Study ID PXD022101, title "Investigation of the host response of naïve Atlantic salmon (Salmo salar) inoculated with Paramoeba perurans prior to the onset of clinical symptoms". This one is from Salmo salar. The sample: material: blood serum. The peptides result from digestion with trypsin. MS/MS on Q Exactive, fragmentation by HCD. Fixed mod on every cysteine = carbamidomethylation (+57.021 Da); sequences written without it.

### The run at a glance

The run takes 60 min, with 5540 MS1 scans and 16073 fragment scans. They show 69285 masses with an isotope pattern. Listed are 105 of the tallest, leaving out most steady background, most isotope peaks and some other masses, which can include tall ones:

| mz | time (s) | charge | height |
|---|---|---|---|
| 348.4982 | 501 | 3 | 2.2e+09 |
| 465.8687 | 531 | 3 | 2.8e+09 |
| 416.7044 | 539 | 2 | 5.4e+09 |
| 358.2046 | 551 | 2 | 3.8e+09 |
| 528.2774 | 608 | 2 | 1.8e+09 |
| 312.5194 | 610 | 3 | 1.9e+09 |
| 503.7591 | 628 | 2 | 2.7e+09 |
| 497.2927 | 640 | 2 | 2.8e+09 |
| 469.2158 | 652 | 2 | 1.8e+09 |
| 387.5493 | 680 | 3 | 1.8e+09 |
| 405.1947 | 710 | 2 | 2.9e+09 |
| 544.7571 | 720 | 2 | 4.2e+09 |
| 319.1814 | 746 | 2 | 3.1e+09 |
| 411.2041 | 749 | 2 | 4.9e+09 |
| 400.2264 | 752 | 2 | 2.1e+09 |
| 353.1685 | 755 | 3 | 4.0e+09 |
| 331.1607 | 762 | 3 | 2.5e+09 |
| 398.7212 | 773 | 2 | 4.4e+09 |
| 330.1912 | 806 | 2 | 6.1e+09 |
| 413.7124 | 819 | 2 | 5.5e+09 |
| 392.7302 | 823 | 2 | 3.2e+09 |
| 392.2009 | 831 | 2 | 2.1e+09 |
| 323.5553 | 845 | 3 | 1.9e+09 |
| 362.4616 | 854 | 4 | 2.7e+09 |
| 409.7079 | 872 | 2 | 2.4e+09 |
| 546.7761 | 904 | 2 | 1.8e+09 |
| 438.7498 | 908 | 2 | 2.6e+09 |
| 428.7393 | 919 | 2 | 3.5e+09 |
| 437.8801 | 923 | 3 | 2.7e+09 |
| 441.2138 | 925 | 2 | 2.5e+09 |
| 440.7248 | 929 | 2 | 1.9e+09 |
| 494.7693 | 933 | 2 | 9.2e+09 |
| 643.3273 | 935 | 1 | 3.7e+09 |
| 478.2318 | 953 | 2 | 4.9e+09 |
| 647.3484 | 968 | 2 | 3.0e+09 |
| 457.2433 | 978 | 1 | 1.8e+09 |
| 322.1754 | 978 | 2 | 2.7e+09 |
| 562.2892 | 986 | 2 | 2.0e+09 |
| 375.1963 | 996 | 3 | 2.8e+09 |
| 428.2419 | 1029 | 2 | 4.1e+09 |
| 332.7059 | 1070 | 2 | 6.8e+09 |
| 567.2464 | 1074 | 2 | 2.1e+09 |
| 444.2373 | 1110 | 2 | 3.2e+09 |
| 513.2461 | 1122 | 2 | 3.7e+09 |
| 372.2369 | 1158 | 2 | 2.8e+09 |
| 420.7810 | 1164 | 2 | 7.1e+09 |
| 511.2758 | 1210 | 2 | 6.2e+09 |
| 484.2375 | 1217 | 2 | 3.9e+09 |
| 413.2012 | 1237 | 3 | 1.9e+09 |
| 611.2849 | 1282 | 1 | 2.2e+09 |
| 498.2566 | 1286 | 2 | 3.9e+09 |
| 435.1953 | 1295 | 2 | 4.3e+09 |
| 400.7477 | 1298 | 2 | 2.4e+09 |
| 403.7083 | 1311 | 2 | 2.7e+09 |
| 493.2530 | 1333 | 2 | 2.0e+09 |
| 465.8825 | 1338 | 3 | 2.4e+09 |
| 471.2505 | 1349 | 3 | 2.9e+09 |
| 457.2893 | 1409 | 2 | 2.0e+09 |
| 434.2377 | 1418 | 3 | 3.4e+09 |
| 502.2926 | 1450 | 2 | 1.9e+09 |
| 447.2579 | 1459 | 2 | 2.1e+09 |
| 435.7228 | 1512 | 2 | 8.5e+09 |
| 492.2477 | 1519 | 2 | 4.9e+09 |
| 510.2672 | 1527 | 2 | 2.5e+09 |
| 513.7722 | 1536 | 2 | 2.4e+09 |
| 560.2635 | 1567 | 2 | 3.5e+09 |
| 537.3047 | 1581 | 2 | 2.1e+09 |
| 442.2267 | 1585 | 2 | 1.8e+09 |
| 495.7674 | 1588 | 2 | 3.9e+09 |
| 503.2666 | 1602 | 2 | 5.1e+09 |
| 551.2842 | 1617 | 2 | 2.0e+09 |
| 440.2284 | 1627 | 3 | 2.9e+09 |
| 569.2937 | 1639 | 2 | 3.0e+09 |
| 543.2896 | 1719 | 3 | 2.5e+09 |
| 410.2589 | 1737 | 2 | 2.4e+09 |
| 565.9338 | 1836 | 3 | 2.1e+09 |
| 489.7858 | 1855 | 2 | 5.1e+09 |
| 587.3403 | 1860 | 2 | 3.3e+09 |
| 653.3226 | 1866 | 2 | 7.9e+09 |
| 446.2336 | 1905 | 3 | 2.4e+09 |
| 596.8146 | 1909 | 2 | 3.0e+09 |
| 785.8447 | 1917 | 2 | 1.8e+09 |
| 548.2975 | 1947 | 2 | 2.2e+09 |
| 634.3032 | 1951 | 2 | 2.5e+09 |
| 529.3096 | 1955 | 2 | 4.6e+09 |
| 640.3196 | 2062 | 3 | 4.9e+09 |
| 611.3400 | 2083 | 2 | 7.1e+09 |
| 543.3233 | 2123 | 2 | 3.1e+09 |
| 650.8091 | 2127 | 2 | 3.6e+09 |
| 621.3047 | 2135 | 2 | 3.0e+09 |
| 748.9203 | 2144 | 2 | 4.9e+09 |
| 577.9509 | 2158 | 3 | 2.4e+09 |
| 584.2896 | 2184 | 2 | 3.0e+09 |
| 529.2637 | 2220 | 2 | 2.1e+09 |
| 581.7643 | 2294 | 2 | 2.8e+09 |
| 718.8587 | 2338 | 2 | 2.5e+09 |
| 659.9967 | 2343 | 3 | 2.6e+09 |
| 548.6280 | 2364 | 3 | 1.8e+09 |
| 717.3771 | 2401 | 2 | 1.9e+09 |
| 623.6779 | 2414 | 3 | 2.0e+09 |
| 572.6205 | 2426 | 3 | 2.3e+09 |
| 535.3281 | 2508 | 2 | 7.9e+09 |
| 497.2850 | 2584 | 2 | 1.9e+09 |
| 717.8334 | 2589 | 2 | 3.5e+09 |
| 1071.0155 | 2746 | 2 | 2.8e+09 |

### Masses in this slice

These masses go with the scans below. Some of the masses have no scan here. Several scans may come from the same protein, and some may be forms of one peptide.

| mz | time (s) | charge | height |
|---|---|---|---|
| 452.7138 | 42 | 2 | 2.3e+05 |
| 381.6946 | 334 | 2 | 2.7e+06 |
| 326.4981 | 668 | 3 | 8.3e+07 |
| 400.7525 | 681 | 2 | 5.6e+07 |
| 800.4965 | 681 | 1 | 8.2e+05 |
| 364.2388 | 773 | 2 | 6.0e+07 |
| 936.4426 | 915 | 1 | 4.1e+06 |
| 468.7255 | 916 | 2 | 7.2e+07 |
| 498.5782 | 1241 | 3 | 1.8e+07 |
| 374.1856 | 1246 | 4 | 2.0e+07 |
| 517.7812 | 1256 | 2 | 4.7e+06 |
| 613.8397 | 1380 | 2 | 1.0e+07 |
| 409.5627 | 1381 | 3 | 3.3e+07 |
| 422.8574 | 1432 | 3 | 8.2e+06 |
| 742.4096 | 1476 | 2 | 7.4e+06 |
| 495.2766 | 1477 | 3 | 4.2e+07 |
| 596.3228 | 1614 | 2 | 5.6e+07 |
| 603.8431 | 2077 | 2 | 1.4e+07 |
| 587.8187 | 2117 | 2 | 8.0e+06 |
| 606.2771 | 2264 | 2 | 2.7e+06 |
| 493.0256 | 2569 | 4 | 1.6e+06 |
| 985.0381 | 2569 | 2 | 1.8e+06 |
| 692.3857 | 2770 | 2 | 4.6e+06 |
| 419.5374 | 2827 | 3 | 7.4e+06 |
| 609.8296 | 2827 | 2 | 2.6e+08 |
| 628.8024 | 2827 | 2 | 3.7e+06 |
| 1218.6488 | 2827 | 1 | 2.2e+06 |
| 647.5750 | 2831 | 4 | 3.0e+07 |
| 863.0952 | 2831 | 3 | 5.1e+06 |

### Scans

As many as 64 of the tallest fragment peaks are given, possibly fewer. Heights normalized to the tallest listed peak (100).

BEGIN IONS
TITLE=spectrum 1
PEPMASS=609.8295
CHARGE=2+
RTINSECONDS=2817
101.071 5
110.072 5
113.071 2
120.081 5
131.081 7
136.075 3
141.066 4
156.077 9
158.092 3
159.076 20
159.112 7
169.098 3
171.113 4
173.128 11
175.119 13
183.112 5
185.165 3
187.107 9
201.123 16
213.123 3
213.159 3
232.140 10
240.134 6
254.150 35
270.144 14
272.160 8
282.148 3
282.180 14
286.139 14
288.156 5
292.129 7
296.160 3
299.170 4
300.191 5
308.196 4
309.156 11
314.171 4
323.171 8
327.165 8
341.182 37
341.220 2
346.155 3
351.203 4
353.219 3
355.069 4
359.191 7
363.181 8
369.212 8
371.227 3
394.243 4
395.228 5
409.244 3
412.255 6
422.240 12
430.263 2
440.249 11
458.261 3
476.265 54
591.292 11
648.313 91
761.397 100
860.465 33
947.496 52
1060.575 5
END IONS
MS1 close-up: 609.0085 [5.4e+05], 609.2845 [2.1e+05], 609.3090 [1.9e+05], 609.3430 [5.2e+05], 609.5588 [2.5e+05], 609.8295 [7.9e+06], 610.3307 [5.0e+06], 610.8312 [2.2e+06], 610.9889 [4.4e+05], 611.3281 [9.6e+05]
Peptide: ASLSVLGDLMGR [99%]
Source protein: Alpha-2-macroglobulin isoform X1 (LOC106612540, A0ABM3FAX4)
Fragment annotation: 131.081 a2 | 141.066 b2-H2O | 158.092 y1-NH3 | 159.076 b2 | 159.112 int SV-CO | 169.098 int SV-H2O | 171.113 int LG | 173.128 int SL-CO | 175.119 y1 | 183.112 int SL-H2O | 185.165 int VL-CO | 187.107 int SV | 201.123 int SL | 213.159 int VL | 232.140 y2 | 254.150 b3-H2O | 270.144 int SLS-H2O | 272.160 b3 | 282.180 int LSV-H2O | 286.139 int LGD | 288.156 int SLS | 300.191 int LSV | 341.182 b4-H2O | 346.155 y3-NH3 | 359.191 b4 | 363.181 y3 | 430.263 a5 | 440.249 b5-H2O | 458.261 b5 | 476.265 y4 | 591.292 y5 | 648.313 y6 | 761.397 y7 | 860.465 y8 | 947.496 y9 | 1060.575 y10

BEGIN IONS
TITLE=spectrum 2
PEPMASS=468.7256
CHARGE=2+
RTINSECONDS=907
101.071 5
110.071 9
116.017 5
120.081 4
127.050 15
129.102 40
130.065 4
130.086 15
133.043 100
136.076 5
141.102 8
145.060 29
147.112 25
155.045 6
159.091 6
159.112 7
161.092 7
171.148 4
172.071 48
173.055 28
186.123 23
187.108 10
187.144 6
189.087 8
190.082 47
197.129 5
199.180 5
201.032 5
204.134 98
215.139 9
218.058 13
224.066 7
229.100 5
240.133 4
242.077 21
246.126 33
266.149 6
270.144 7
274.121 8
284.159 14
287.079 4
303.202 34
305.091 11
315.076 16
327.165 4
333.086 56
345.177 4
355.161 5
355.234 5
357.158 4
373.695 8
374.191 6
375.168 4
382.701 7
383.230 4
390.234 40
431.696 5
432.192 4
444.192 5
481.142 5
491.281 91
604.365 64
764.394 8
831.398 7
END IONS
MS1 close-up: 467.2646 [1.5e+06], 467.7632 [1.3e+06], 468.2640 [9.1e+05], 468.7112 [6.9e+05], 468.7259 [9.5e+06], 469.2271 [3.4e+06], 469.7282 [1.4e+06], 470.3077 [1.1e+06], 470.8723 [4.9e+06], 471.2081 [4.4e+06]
Peptide: DGCITSVGK [99%]
Source protein: a variant or close relative of Alpha-2-macroglobulin isoform X1 (LOC106612540, A0ABM3FAX4)
Fragment annotation: 129.102 y1-H2O | 130.086 y1-NH3 | 133.043 immonium C(cam) | 145.060 a2 | 147.112 y1 | 155.045 b2-H2O | 161.092 int TS-CO | 173.055 b2 | 186.123 y2-H2O | 187.108 y2-NH3 | 187.144 int IT-CO | 189.087 int TS | 197.129 int IT-H2O | 204.134 y2 | 215.139 int IT | 218.058 int GC | 246.126 int CI-CO | 274.121 int CI | 303.202 y3 | 305.091 a3 | 315.076 b3-H2O | 333.086 b3 | 345.177 int TSVG | 357.158 int CIT-H2O | 373.695 y7-H2O^2+ | 374.191 y7-NH3^2+ | 375.168 int CIT | 382.701 y7^2+ | 390.234 y4 | 432.192 int GCIT | 491.281 y5 | 604.365 y6 | 764.394 y7

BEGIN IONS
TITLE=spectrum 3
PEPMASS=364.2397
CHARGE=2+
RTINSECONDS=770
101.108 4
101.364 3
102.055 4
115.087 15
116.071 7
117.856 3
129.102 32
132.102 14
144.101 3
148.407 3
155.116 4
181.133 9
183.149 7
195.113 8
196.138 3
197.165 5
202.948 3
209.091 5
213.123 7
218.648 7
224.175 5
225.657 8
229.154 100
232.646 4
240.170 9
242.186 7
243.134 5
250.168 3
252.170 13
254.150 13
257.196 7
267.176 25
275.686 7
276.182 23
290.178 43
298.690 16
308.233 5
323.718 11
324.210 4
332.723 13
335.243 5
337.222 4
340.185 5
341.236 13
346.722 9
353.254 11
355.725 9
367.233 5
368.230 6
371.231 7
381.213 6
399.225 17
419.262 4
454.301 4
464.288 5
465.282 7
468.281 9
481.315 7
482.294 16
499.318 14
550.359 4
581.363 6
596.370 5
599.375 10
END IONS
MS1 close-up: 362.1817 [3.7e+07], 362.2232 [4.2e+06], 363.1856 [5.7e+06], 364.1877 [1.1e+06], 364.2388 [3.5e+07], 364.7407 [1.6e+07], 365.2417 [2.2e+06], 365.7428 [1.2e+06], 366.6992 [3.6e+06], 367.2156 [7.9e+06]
Peptide: VIGTKPI [60%]
Source protein: Poly [ADP-ribose] polymerase (LOC106584710, A0ABM3DTL8), if the peptide is right
Fragment annotation: 101.108 immonium K | 132.102 y1 | 229.154 y2 | 242.186 a3 | 250.168 b5^2+ | 252.170 b3-H2O | 290.178 b6-NH3^2+ | 298.690 b6^2+ | 355.725 precursor-NH3^2+ | 371.231 b4 | 481.315 b5-H2O | 482.294 b5-NH3 | 499.318 b5 | 596.370 b6

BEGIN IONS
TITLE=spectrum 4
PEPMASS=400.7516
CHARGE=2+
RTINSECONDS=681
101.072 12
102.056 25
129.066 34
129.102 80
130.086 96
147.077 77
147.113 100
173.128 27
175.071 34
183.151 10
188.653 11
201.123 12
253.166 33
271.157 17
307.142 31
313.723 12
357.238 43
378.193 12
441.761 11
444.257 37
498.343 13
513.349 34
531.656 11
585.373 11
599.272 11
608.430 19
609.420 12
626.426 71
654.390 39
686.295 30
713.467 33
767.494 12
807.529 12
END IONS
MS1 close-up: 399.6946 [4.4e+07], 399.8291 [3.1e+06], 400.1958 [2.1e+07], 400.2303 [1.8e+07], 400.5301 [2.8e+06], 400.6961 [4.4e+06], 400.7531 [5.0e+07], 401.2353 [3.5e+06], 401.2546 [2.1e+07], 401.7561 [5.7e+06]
Peptide: SSLRPLK [99%]
Source protein: Alpha-2-macroglobulin isoform X1 (LOC106612540, A0ABM3FAX4)
Fragment annotation: 129.102 y1-H2O | 130.086 y1-NH3 | 147.077 a2 | 147.113 y1 | 173.128 int SL-CO | 175.071 b2 | 201.123 int SL | 271.157 b5^2+ | 313.723 y5^2+ | 357.238 y6^2+ | 444.257 b4 | 513.349 y4 | 626.426 y5 | 654.390 b6 | 713.467 y6

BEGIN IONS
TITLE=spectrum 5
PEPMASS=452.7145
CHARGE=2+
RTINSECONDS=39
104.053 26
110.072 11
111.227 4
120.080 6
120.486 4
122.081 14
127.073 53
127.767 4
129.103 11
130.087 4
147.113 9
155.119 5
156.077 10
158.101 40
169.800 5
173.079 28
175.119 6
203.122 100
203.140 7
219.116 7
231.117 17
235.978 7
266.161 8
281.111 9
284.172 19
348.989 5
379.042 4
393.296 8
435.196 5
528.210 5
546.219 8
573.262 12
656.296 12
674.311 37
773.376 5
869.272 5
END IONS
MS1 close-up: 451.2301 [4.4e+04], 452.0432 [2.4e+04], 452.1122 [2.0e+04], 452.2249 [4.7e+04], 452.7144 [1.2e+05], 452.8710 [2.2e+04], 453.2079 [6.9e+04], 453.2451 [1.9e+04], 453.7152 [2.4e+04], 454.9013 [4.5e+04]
Peptide: MVTSSDHK [99%]
Source protein: Complement C1q subcomponent subunit B (LOC106597563, A0A1S3QRS8)
Fragment annotation: 104.053 immonium M | 110.072 immonium H | 129.103 y1-H2O | 130.087 y1-NH3 | 147.113 y1 | 203.122 a2 | 231.117 b2 | 266.161 y2-H2O | 284.172 y2 | 573.262 y5 | 656.296 y6-H2O | 674.311 y6 | 773.376 y7

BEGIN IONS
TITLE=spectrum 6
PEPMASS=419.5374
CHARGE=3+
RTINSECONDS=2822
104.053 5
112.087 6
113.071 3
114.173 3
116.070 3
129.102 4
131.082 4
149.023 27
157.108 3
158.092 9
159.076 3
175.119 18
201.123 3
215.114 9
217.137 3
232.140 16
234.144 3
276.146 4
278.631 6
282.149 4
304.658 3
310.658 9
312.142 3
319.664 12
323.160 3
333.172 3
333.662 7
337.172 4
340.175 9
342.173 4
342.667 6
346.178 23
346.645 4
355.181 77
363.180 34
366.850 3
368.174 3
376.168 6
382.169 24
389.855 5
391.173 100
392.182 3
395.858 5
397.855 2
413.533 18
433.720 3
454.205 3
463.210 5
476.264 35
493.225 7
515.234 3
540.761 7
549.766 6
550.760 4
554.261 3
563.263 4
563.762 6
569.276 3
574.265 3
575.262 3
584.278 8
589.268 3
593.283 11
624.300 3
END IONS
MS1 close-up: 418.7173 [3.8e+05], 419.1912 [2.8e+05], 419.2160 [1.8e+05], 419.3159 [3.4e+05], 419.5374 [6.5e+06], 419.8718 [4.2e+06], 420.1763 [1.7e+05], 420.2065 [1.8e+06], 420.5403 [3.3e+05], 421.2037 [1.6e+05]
Against scan 1, this peptide measures about 37.95 Da heavier. Shared peaks include scan 1's b2, y1, y2, y3 and y4.
Peptide: ASLSVLGDLMGR + a calcium ion in place of two protons (+37.947 Da) (site open) [90%]
Source protein: Alpha-2-macroglobulin isoform X1 (LOC106612540, A0ABM3FAX4)
Fragment annotation: 104.053 immonium M | 112.087 immonium R-NH3 | 131.082 a2 | 157.108 y1-H2O | 158.092 y1-NH3 | 159.076 b2 | 175.119 y1 | 201.123 int SL | 215.114 y2-NH3 | 232.140 y2 | 363.180 y3 | 366.850 y10^3+ | 391.173 y7-H2O^2+ | 395.858 y11^3+ | 413.533 precursor-H2O^3+ | 476.264 y4 | 493.225 y9^2+ | 540.761 y10-H2O^2+ | 549.766 y10^2+ | 584.278 y11-H2O^2+ | 593.283 y11^2+

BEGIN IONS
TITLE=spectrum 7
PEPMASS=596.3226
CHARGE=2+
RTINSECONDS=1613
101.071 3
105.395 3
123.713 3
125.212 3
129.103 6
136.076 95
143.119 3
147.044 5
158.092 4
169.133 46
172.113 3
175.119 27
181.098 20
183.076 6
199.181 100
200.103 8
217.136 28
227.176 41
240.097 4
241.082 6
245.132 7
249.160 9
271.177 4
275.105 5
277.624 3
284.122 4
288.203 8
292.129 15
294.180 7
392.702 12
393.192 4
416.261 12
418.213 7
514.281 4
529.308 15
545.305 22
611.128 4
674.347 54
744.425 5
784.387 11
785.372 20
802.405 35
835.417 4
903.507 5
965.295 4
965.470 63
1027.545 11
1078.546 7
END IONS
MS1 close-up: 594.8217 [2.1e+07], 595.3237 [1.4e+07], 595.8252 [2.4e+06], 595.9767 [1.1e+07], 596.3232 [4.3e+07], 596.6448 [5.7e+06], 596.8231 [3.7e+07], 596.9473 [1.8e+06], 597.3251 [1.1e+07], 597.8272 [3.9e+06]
Peptide: LLYQEEQLR [99%]
Source protein: Alpha-2-macroglobulin isoform X1 (LOC106612540, A0ABM3FAX4)
Fragment annotation: 101.071 immonium Q | 136.076 immonium Y | 158.092 y1-NH3 | 175.119 y1 | 199.181 a2 | 227.176 b2 | 271.177 y2-NH3 | 288.203 y2 | 292.129 int YQ | 392.702 y6-H2O^2+ | 393.192 y6-NH3^2+ | 416.261 y3 | 545.305 y4 | 674.347 y5 | 784.387 y6-H2O | 785.372 y6-NH3 | 802.405 y6 | 965.470 y7 | 1078.546 y8

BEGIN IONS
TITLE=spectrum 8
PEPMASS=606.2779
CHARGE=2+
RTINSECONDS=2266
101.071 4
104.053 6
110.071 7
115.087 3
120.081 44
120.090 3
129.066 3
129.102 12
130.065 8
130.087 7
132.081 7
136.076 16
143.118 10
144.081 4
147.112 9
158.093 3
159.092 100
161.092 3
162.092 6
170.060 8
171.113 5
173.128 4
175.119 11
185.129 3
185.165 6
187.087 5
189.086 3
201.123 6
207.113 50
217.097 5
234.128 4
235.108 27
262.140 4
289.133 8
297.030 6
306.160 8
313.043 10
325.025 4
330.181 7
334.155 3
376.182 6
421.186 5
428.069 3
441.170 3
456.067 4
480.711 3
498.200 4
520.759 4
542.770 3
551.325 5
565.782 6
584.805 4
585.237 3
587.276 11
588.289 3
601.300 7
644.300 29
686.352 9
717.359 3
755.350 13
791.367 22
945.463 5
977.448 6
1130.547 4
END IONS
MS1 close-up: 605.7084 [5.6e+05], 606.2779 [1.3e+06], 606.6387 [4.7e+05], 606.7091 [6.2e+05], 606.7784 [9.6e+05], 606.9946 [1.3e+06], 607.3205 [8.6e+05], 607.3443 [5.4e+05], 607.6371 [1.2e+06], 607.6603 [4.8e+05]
Peptide: SFWFGPNNDK [99%]
Source protein: Alpha-2-macroglobulin isoform X1 (LOC106612540, A0ABM3FAX4)
Fragment annotation: 120.081 immonium F | 129.102 y1-H2O | 130.087 y1-NH3 | 147.112 y1 | 159.092 immonium W | 207.113 a2 | 217.097 b2-H2O | 235.108 b2 | 262.140 y2 | 306.160 int FW-CO | 334.155 int FW | 376.182 y3 | 421.186 b3 | 441.170 int PNND | 480.711 y8-NH3^2+ | 587.276 y5 | 644.300 y6 | 791.367 y7 | 977.448 y8

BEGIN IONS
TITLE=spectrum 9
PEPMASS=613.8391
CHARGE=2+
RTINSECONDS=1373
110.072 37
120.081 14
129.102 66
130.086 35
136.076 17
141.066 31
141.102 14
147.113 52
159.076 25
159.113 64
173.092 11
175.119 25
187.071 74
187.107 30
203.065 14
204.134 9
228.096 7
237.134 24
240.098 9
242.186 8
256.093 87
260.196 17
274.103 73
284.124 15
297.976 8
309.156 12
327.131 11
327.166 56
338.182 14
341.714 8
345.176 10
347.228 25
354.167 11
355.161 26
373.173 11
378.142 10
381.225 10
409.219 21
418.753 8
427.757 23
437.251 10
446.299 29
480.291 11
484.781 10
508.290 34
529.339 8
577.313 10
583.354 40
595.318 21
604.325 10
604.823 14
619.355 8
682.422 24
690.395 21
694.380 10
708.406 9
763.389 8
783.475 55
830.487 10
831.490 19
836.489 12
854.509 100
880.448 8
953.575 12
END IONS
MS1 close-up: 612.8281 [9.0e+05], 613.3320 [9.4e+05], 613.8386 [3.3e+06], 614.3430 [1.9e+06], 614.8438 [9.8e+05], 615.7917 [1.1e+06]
Peptide: ADSVATVHVSIK [99%]
Source protein: a variant or close relative of Alpha-2-macroglobulin isoform X1 (LOC106612540, A0ABM3FAX4)
Fragment annotation: 110.072 immonium H | 129.102 y1-H2O | 130.086 y1-NH3 | 147.113 y1 | 159.076 a2 | 159.113 int SV-CO | 173.092 int AT | 187.071 b2 | 187.107 int SV | 203.065 int DS | 237.134 int VH | 242.186 y2-H2O | 256.093 b3-H2O | 260.196 y2 | 274.103 b3 | 338.182 int TVH | 341.714 y6^2+ | 345.176 a4 | 347.228 y3 | 355.161 b4-H2O | 373.173 b4 | 409.219 int ATVH | 418.753 y8-H2O^2+ | 427.757 y8^2+ | 437.251 int TVHV | 446.299 y4 | 583.354 y5 | 682.422 y6 | 783.475 y7 | 836.489 y8-H2O | 854.509 y8 | 880.448 b9 | 953.575 y9

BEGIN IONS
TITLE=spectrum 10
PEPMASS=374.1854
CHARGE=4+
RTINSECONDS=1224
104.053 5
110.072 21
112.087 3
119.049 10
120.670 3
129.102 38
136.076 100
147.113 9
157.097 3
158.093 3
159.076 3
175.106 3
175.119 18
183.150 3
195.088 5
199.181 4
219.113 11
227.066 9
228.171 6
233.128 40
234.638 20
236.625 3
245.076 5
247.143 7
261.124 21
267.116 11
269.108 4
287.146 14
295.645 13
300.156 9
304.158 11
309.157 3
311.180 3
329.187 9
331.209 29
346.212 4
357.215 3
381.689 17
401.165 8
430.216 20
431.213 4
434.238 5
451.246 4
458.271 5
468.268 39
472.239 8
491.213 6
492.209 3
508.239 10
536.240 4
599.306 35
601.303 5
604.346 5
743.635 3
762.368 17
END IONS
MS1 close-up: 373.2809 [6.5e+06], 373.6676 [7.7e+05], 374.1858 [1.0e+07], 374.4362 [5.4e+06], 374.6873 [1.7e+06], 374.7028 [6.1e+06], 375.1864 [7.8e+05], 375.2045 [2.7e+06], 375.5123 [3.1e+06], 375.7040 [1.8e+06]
Peptide: VKEDYPYMHGVR [99%]
Source protein: a variant or close relative of Alpha-2-macroglobulin isoform X1 (LOC106612540, A0ABM3FAX4)
Fragment annotation: 104.053 immonium M | 110.072 immonium H | 112.087 immonium R-NH3 | 129.102 int GV-CO | 136.076 immonium Y | 157.097 int GV | 158.093 y1-NH3 | 175.119 y1 | 195.088 int HG | 227.066 int ED-H2O | 228.171 b2 | 233.128 int YP-CO | 234.638 y4^2+ | 236.625 b4^2+ | 245.076 int ED | 261.124 int YP | 269.108 int MH | 287.146 y7^3+ | 300.156 y5^2+ | 331.209 y3 | 357.215 b3 | 381.689 y6^2+ | 430.216 y7^2+ | 451.246 y4-NH3 | 468.268 y4 | 472.239 b4 | 599.306 y5 | 762.368 y6

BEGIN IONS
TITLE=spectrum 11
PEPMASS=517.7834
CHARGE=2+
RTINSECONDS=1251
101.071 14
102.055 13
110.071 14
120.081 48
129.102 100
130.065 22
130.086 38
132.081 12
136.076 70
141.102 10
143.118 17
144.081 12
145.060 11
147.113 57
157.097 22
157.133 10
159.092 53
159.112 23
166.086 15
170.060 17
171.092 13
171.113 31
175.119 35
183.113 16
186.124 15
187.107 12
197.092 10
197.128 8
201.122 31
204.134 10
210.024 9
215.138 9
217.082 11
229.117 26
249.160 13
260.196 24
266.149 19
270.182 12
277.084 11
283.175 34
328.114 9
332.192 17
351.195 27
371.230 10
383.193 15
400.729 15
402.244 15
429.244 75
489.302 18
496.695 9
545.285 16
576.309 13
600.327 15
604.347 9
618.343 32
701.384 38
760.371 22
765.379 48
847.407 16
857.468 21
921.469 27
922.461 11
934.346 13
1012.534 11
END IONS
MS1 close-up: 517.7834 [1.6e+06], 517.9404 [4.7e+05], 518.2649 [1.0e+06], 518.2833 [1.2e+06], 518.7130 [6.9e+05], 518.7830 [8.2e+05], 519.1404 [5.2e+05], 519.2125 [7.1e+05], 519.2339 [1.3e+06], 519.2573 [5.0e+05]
Peptide: LGVM(ox)ETQLK [99%]
Source protein: Complement C1q subcomponent subunit B (LOC106597563, A0A1S3QRS8)
Fragment annotation: 101.071 immonium Q | 102.055 immonium E | 129.102 y1-H2O | 130.086 y1-NH3 | 143.118 a2 | 147.113 y1 | 171.113 b2 | 260.196 y2 | 270.182 b3 | 351.195 y6-CH4SO^2+ | 371.230 y3-NH3 | 383.193 y6^2+ | 489.302 y4 | 600.327 y5-H2O | 618.343 y5 | 701.384 y6-CH4SO | 765.379 y6 | 857.468 y8-CH4SO | 921.469 y8

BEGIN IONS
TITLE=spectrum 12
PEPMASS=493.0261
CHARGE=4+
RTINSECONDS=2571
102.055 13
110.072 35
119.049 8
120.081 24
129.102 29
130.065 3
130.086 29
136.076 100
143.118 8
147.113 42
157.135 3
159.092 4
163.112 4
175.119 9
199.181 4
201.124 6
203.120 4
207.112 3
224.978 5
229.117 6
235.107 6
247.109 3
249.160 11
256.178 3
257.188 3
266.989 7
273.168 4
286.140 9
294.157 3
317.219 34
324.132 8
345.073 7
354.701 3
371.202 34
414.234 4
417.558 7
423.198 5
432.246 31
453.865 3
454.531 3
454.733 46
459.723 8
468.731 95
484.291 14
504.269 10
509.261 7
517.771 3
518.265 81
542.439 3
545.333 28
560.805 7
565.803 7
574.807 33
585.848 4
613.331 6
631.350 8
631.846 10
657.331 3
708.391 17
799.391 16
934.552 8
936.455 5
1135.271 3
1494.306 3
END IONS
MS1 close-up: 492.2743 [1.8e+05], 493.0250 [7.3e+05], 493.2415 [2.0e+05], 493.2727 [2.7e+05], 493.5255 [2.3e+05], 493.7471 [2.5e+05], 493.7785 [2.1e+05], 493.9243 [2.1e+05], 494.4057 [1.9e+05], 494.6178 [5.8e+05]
Peptide: RVDLEEGHVIIYIDGLK [50%]; alternatively RVDLEEGHVIIYLDGLK [50%]
Leucine and isoleucine cannot be told apart here.
Source protein: Alpha-2-macroglobulin isoform X1 (LOC106612540, A0ABM3FAX4)
Fragment annotation (best match): 102.055 immonium E | 110.072 immonium H | 120.081 b2-NH3^2+ | 129.102 y1-H2O | 130.086 y1-NH3 | 136.076 immonium Y | 147.113 y1 | 201.124 int DL-CO | 229.117 int DL | 256.178 b2 | 273.168 y5^2+ | 286.140 int IDG | 294.157 int GHV | 317.219 y3 | 324.132 int EGH | 354.701 y6^2+ | 371.202 b3 | 414.234 y4-H2O | 423.198 int EGHV | 432.246 y4 | 459.723 b8-H2O^2+ | 468.731 b8^2+ | 484.291 b4 | 509.261 b9-H2O^2+ | 518.265 b9^2+ | 545.333 y5 | 565.803 b10-H2O^2+ | 574.807 b10^2+ | 585.848 y10^2+ | 613.331 b5 | 631.350 b11^2+ | 631.846 b11^2+ 13C | 708.391 y6 | 799.391 b7 | 936.455 b8

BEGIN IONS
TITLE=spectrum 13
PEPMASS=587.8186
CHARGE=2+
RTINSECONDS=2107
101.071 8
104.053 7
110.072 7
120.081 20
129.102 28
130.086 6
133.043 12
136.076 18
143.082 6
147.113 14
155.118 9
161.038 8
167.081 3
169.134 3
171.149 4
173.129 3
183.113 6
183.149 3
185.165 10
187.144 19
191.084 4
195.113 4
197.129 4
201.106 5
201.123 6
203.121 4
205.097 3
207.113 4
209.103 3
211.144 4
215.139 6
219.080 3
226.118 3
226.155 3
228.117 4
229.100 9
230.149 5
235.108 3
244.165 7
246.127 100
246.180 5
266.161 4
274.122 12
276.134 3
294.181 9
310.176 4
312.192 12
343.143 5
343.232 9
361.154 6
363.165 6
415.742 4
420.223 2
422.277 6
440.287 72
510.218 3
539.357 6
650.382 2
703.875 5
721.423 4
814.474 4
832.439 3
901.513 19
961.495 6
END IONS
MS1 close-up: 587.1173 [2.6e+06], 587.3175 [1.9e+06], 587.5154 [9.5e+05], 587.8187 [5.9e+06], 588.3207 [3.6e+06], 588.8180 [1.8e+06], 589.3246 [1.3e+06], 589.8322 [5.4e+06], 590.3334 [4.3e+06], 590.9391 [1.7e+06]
Peptide: CISFQVPPVK [99%]
Source protein: Alpha-2-macroglobulin isoform X1 (LOC106612540, A0ABM3FAX4)
Fragment annotation: 101.071 immonium Q | 120.081 immonium F | 129.102 y1-H2O | 130.086 y1-NH3 | 133.043 a1 | 147.113 y1 | 169.134 int VP-CO | 173.129 int IS-CO | 183.113 int IS-H2O | 195.113 int PP | 197.129 int VP | 201.123 int IS | 207.113 int SF-CO | 235.108 int SF | 246.127 a2 | 246.180 y2 | 274.122 b2 | 276.134 int FQ | 294.181 int VPP | 343.143 b3-H2O | 343.232 y3 | 361.154 b3 | 363.165 int SFQ | 422.277 y4-H2O | 440.287 y4 | 539.357 y5 | 650.382 y6-NH3 | 814.474 y7 | 901.513 y8

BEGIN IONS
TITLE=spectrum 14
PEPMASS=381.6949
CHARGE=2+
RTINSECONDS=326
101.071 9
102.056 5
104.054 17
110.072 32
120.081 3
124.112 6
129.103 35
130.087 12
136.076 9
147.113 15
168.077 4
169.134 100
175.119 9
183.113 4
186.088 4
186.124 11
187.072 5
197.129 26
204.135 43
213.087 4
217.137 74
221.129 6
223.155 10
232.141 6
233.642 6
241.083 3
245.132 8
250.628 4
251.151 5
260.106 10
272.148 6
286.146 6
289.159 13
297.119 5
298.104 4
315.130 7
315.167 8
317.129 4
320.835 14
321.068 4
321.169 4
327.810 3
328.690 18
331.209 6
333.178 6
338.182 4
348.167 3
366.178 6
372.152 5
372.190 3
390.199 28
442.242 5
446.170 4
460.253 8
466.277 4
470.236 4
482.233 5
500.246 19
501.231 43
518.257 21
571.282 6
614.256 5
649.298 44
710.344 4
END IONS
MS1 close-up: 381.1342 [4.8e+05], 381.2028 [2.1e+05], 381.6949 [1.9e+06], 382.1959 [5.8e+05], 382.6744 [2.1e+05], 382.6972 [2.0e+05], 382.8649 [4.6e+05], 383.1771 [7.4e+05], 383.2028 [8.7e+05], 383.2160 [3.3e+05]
Peptide: IMQGEGK [99%]
Source protein: Alpha-2-macroglobulin isoform X1 (LOC106612540, A0ABM3FAX4)
Fragment annotation: 101.071 immonium Q | 102.056 immonium E | 104.054 immonium M | 129.103 y1-H2O | 130.087 y1-NH3 | 147.113 y1 | 186.088 int QG | 186.124 y2-H2O | 187.072 int GE | 204.135 y2 | 217.137 a2 | 245.132 b2 | 250.628 y5-H2O^2+ | 260.106 int MQ | 297.119 int QGE-H2O | 315.130 int QGE | 315.167 y3-H2O | 317.129 int MQG | 333.178 y3 | 372.152 int QGEG | 372.190 y4-H2O | 390.199 y4 | 446.170 int MQGE | 500.246 y5-H2O | 501.231 y5-NH3 | 518.257 y5 | 649.298 y6

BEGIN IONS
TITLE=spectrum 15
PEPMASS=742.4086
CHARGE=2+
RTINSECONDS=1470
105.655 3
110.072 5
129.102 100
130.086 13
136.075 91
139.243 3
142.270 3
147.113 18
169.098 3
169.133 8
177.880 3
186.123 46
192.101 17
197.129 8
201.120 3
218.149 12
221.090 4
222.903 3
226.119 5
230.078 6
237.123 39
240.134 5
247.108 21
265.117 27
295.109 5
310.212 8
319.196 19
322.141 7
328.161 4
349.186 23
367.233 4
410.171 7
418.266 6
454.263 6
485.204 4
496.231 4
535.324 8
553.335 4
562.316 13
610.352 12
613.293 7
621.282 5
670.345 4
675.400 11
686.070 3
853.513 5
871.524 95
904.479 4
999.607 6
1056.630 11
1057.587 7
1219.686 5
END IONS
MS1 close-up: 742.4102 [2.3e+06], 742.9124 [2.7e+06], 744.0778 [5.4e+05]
Peptide: YTYGKPVLGSVTAK [99%]
Source protein: Alpha-2-macroglobulin isoform X1 (LOC106612540, A0ABM3FAX4)
Fragment annotation: 129.102 y1-H2O | 130.086 y1-NH3 | 136.075 immonium Y | 147.113 y1 | 169.133 int PV-CO | 186.123 int GK | 197.129 int PV | 201.120 y2-NH3 | 218.149 y2 | 221.090 int YG | 237.123 a2 | 247.108 b2-H2O | 265.117 b2 | 310.212 int PVL | 319.196 y3 | 349.186 int YGK | 367.233 int PVLG | 410.171 b3-H2O | 418.266 y4 | 454.263 int PVLGS | 485.204 b4 | 553.335 int PVLGSV | 562.316 y6 | 610.352 y12^2+ | 613.293 b5 | 675.400 y7 | 853.513 y9-H2O | 871.524 y9 | 904.479 b8-H2O | 999.607 y10 | 1056.630 y11 | 1219.686 y12

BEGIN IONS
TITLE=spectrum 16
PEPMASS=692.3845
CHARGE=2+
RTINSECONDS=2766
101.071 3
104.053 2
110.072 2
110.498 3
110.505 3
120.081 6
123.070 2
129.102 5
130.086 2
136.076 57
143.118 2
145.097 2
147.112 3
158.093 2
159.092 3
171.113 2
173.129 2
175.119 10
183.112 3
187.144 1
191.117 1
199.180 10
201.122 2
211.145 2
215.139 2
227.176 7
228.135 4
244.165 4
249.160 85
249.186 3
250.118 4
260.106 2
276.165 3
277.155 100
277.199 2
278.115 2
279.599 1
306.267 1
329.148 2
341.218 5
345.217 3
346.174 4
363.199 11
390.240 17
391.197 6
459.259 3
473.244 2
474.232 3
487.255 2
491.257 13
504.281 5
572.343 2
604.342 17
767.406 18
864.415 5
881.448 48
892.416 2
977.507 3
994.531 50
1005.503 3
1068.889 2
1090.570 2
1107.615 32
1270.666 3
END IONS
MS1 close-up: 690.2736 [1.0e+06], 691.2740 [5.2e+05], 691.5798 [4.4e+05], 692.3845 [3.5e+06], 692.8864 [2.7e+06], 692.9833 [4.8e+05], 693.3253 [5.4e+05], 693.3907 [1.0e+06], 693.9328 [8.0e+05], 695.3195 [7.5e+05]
Peptide: IYILNYLQSTR [99%]
Source protein: Alpha-2-macroglobulin isoform X1 (LOC106612540, A0ABM3FAX4)
Fragment annotation: 101.071 immonium Q | 136.076 immonium Y | 158.093 y1-NH3 | 175.119 y1 | 199.180 int IL-CO | 227.176 int IL | 228.135 int LN | 249.160 a2 | 250.118 int NY-CO | 276.165 y2 | 277.155 b2 | 278.115 int NY | 341.218 int ILN | 346.174 y3-NH3 | 363.199 y3 | 390.240 b3 | 391.197 int LNY | 473.244 y4-H2O | 474.232 y4-NH3 | 491.257 y4 | 504.281 int YILN | 604.342 y5 | 767.406 y6 | 864.415 y7-NH3 | 881.448 y7 | 977.507 y8-NH3 | 994.531 y8 | 1107.615 y9

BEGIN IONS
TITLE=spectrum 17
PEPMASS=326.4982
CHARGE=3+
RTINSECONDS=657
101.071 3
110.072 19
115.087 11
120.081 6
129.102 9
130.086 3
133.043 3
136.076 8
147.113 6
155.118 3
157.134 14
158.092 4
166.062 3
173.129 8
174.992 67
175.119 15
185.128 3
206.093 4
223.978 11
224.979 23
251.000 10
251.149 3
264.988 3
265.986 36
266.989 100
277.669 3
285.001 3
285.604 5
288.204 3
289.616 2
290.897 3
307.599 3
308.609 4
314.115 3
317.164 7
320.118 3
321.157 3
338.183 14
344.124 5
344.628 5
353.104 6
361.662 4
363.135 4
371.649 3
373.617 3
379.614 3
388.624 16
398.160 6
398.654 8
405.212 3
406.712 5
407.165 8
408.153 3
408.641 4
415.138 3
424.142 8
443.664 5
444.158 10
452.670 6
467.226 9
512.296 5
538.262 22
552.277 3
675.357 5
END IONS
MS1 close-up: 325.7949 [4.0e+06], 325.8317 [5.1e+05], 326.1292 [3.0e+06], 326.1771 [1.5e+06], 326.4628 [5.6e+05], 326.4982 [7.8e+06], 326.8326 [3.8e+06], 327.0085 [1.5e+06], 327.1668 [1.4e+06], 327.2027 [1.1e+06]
Peptide: unknown

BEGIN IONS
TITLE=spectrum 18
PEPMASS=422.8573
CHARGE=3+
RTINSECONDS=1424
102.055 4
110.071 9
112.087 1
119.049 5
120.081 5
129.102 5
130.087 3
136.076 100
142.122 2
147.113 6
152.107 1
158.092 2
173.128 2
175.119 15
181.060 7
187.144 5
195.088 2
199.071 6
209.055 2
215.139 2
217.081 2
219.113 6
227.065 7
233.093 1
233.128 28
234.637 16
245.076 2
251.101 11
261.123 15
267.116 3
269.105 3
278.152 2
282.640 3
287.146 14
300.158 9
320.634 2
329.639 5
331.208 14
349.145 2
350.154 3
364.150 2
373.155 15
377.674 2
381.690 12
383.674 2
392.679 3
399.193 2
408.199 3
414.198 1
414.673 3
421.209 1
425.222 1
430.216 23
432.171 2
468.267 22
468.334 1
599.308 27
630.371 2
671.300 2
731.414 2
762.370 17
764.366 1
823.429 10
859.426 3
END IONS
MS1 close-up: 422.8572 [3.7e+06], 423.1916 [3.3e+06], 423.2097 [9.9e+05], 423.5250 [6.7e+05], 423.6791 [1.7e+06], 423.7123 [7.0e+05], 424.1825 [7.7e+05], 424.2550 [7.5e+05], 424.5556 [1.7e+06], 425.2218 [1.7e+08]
Relative to scan 10, the neutral mass is about 227.16 Da lighter. Shared peaks include that scan's y4, y4^2+, y5, y5^2+, y6, y6^2+, y7^2+ and y7^3+. Shifted by that mass: scan 10's b4 to 245.076 (b2 here).
Peptide: EDYPYMHGVR [99%]
Source protein: a variant or close relative of Alpha-2-macroglobulin isoform X1 (LOC106612540, A0ABM3FAX4)
Fragment annotation: 102.055 a1 | 110.071 immonium H | 112.087 immonium R-NH3 | 136.076 immonium Y | 158.092 y1-NH3 | 175.119 y1 | 195.088 int HG | 217.081 a2 | 227.065 b2-H2O | 233.128 int YP-CO | 234.637 y4^2+ | 245.076 b2 | 261.123 int YP | 269.105 int MH | 287.146 y7^3+ | 300.158 y5^2+ | 331.208 y3 | 381.690 y6^2+ | 430.216 y7^2+ | 432.171 int YMH | 468.267 y4 | 599.308 y5 | 762.370 y6 | 859.426 y7

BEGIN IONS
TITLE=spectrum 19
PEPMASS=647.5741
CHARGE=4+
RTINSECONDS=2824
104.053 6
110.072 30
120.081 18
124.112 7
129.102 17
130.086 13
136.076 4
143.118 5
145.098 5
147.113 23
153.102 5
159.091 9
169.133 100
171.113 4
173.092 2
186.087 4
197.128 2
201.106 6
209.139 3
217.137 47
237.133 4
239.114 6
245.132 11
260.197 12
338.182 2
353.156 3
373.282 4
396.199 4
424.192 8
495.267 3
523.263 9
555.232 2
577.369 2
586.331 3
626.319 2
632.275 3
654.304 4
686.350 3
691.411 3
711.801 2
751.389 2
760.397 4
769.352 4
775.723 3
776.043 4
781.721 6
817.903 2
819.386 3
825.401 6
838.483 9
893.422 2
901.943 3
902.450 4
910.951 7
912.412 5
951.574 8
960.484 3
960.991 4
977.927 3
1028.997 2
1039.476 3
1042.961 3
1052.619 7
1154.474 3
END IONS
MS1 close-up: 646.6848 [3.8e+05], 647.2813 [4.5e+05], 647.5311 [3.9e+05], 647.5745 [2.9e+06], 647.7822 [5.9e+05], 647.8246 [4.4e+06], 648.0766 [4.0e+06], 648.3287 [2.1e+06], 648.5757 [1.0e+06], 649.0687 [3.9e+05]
Peptide: LMANTHVWDSENHTIFNGFLLK [99%]
Source protein: Complement C1q subcomponent subunit B (LOC106597563, A0A1S3QRS8)
Fragment annotation: 104.053 immonium M | 110.072 immonium H | 120.081 immonium F | 129.102 y1-H2O | 130.086 y1-NH3 | 147.113 y1 | 159.091 immonium W | 186.087 int AN | 209.139 int HV-CO | 217.137 a2 | 237.133 int HV | 239.114 int TH | 245.132 b2 | 260.197 y2 | 338.182 int THV | 353.156 int NTH | 373.282 y3 | 424.192 int ANTH | 577.369 y5 | 586.331 y10-H2O^2+ | 686.350 y17^3+ | 691.411 y6 | 751.389 y13-H2O^2+ | 760.397 y13^2+ | 781.721 y20^3+ | 817.903 y14^2+ | 825.401 y21^3+ | 838.483 y7 | 901.943 y15-H2O^2+ | 902.450 y15-H2O^2+ 13C | 910.951 y15^2+ | 951.574 y8 | 960.484 y16^2+ | 960.991 y16^2+ 13C | 1052.619 y9

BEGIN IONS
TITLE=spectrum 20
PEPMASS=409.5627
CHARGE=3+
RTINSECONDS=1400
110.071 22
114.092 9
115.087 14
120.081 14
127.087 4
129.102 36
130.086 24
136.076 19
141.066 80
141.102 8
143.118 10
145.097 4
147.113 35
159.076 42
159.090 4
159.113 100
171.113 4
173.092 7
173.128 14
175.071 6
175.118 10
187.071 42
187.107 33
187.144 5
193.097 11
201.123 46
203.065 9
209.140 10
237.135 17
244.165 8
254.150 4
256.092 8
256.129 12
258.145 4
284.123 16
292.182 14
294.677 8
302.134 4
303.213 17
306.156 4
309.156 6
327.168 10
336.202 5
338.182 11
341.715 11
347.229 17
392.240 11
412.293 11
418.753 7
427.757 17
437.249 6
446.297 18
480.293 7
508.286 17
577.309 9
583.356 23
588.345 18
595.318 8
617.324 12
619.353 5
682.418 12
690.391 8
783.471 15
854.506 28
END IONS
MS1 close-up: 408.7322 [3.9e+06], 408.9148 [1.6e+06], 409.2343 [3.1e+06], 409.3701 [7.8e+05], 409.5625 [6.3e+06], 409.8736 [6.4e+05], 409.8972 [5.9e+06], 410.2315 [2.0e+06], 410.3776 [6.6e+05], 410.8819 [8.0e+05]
The same neutral mass as scan 9, at another charge and at about the same time. The peaks in common include scan 9's y3, y4, y5, y6, y6^2+, y7, y8 and y8^2+.
Peptide: ADSVATVHVSIK [99%]
Source protein: a variant or close relative of Alpha-2-macroglobulin isoform X1 (LOC106612540, A0ABM3FAX4)
Fragment annotation: 110.071 immonium H | 129.102 y1-H2O | 130.086 y1-NH3 | 147.113 y1 | 159.076 a2 | 187.071 b2 | 256.092 b3-H2O | 258.145 int SVA | 284.123 int DSV-H2O | 292.182 y5^2+ | 302.134 int DSV | 336.202 int VHV | 338.182 int TVH | 341.715 y6^2+ | 347.229 y3 | 392.240 y7^2+ | 418.753 y8-H2O^2+ | 427.757 y8^2+ | 437.249 int TVHV | 446.297 y4 | 583.356 y5 | 682.418 y6 | 783.471 y7 | 854.506 y8

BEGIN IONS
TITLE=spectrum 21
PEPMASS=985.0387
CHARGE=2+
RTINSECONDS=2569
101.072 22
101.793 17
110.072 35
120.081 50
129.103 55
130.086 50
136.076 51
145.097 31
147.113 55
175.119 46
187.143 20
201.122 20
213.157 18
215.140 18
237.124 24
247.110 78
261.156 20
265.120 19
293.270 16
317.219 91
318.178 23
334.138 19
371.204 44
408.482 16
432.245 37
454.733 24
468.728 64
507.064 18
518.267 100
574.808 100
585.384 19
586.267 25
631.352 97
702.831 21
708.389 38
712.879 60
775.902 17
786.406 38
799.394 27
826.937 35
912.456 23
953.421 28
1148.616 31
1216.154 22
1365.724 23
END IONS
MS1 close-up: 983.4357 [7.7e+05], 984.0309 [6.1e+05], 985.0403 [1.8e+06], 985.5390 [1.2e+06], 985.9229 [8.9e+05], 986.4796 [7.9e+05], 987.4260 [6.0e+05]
Peptide: RVDLEEGHVIIYIDGLK [50%]; alternatively RVDLEEGHVIIYLDGLK [50%]
Leucine and isoleucine cannot be told apart here.
Source protein: Alpha-2-macroglobulin isoform X1 (LOC106612540, A0ABM3FAX4)
Fragment annotation (best match): 110.072 immonium H | 129.103 y1-H2O | 130.086 y1-NH3 | 136.076 immonium Y | 147.113 y1 | 317.219 y3 | 371.204 b3 | 432.245 y4 | 468.728 b8^2+ | 518.267 b9^2+ | 574.808 b10^2+ | 631.352 b11^2+ | 708.389 y6 | 712.879 b12^2+ | 799.394 b7 | 826.937 b14^2+ | 1148.616 b10

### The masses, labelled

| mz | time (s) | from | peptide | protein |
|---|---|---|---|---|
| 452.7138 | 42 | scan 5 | MVTSSDHK | Complement C1q subcomponent subunit B (A0A1S3QRS8) |
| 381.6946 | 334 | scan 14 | IMQGEGK | Alpha-2-macroglobulin isoform X1 (A0ABM3FAX4) |
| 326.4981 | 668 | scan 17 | unlabelled | - |
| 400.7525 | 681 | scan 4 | SSLRPLK | Alpha-2-macroglobulin isoform X1 (A0ABM3FAX4) |
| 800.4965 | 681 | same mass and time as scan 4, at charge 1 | SSLRPLK | Alpha-2-macroglobulin isoform X1 (A0ABM3FAX4) |
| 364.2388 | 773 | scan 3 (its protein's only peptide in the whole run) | VIGTKPI (uncertain) | Poly [ADP-ribose] polymerase (A0ABM3DTL8), if the peptide is right (rests on one peptide) |
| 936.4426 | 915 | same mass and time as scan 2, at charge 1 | DGCITSVGK | a variant or close relative of Alpha-2-macroglobulin isoform X1 (A0ABM3FAX4) |
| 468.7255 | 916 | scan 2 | DGCITSVGK | a variant or close relative of Alpha-2-macroglobulin isoform X1 (A0ABM3FAX4) |
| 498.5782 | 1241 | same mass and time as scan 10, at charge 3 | VKEDYPYMHGVR | a variant or close relative of Alpha-2-macroglobulin isoform X1 (A0ABM3FAX4) |
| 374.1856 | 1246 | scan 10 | VKEDYPYMHGVR | a variant or close relative of Alpha-2-macroglobulin isoform X1 (A0ABM3FAX4) |
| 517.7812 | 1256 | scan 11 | LGVM(ox)ETQLK | Complement C1q subcomponent subunit B (A0A1S3QRS8) |
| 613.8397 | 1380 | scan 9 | ADSVATVHVSIK | a variant or close relative of Alpha-2-macroglobulin isoform X1 (A0ABM3FAX4) |
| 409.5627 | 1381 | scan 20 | ADSVATVHVSIK | a variant or close relative of Alpha-2-macroglobulin isoform X1 (A0ABM3FAX4) |
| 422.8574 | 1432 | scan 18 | EDYPYMHGVR | a variant or close relative of Alpha-2-macroglobulin isoform X1 (A0ABM3FAX4) |
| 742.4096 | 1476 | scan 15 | YTYGKPVLGSVTAK | Alpha-2-macroglobulin isoform X1 (A0ABM3FAX4) |
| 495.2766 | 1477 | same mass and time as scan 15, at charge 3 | YTYGKPVLGSVTAK | Alpha-2-macroglobulin isoform X1 (A0ABM3FAX4) |
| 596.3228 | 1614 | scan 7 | LLYQEEQLR | Alpha-2-macroglobulin isoform X1 (A0ABM3FAX4) |
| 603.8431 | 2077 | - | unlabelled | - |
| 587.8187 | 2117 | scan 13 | CISFQVPPVK | Alpha-2-macroglobulin isoform X1 (A0ABM3FAX4) |
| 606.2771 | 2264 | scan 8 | SFWFGPNNDK | Alpha-2-macroglobulin isoform X1 (A0ABM3FAX4) |
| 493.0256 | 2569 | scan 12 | RVDLEEGHVIIYIDGLK (I or L uncertain) | Alpha-2-macroglobulin isoform X1 (A0ABM3FAX4) |
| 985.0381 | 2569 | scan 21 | RVDLEEGHVIIYIDGLK (I or L uncertain) | Alpha-2-macroglobulin isoform X1 (A0ABM3FAX4) |
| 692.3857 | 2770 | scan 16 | IYILNYLQSTR | Alpha-2-macroglobulin isoform X1 (A0ABM3FAX4) |
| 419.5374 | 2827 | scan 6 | ASLSVLGDLMGR with a calcium ion in place of two protons (+37.947 Da) (unlocalised) | Alpha-2-macroglobulin isoform X1 (A0ABM3FAX4) |
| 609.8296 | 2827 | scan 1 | ASLSVLGDLMGR | Alpha-2-macroglobulin isoform X1 (A0ABM3FAX4) |
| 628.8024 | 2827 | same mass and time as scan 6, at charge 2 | ASLSVLGDLMGR plus a calcium ion in place of two protons (+37.947 Da), site not determined | Alpha-2-macroglobulin isoform X1 (A0ABM3FAX4) |
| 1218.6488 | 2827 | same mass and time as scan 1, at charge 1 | ASLSVLGDLMGR | Alpha-2-macroglobulin isoform X1 (A0ABM3FAX4) |
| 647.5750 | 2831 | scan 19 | LMANTHVWDSENHTIFNGFLLK | Complement C1q subcomponent subunit B (A0A1S3QRS8) |
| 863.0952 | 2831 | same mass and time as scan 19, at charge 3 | LMANTHVWDSENHTIFNGFLLK | Complement C1q subcomponent subunit B (A0A1S3QRS8) |

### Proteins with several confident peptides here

- Scans 1, 2, 4, 6, 7, 8, 9, 10, 12, 13, 14, 15, 16, 18, 20 and 21: 13 peptides of Alpha-2-macroglobulin isoform X1 (LOC106612540, A0ABM3FAX4) or of its close relatives.
- Scans 5, 11 and 19: 3 peptides of Complement C1q subcomponent subunit B (LOC106597563, A0A1S3QRS8). These scans cover residues 68-76, 167-174 and 201-222 of its 224 residues.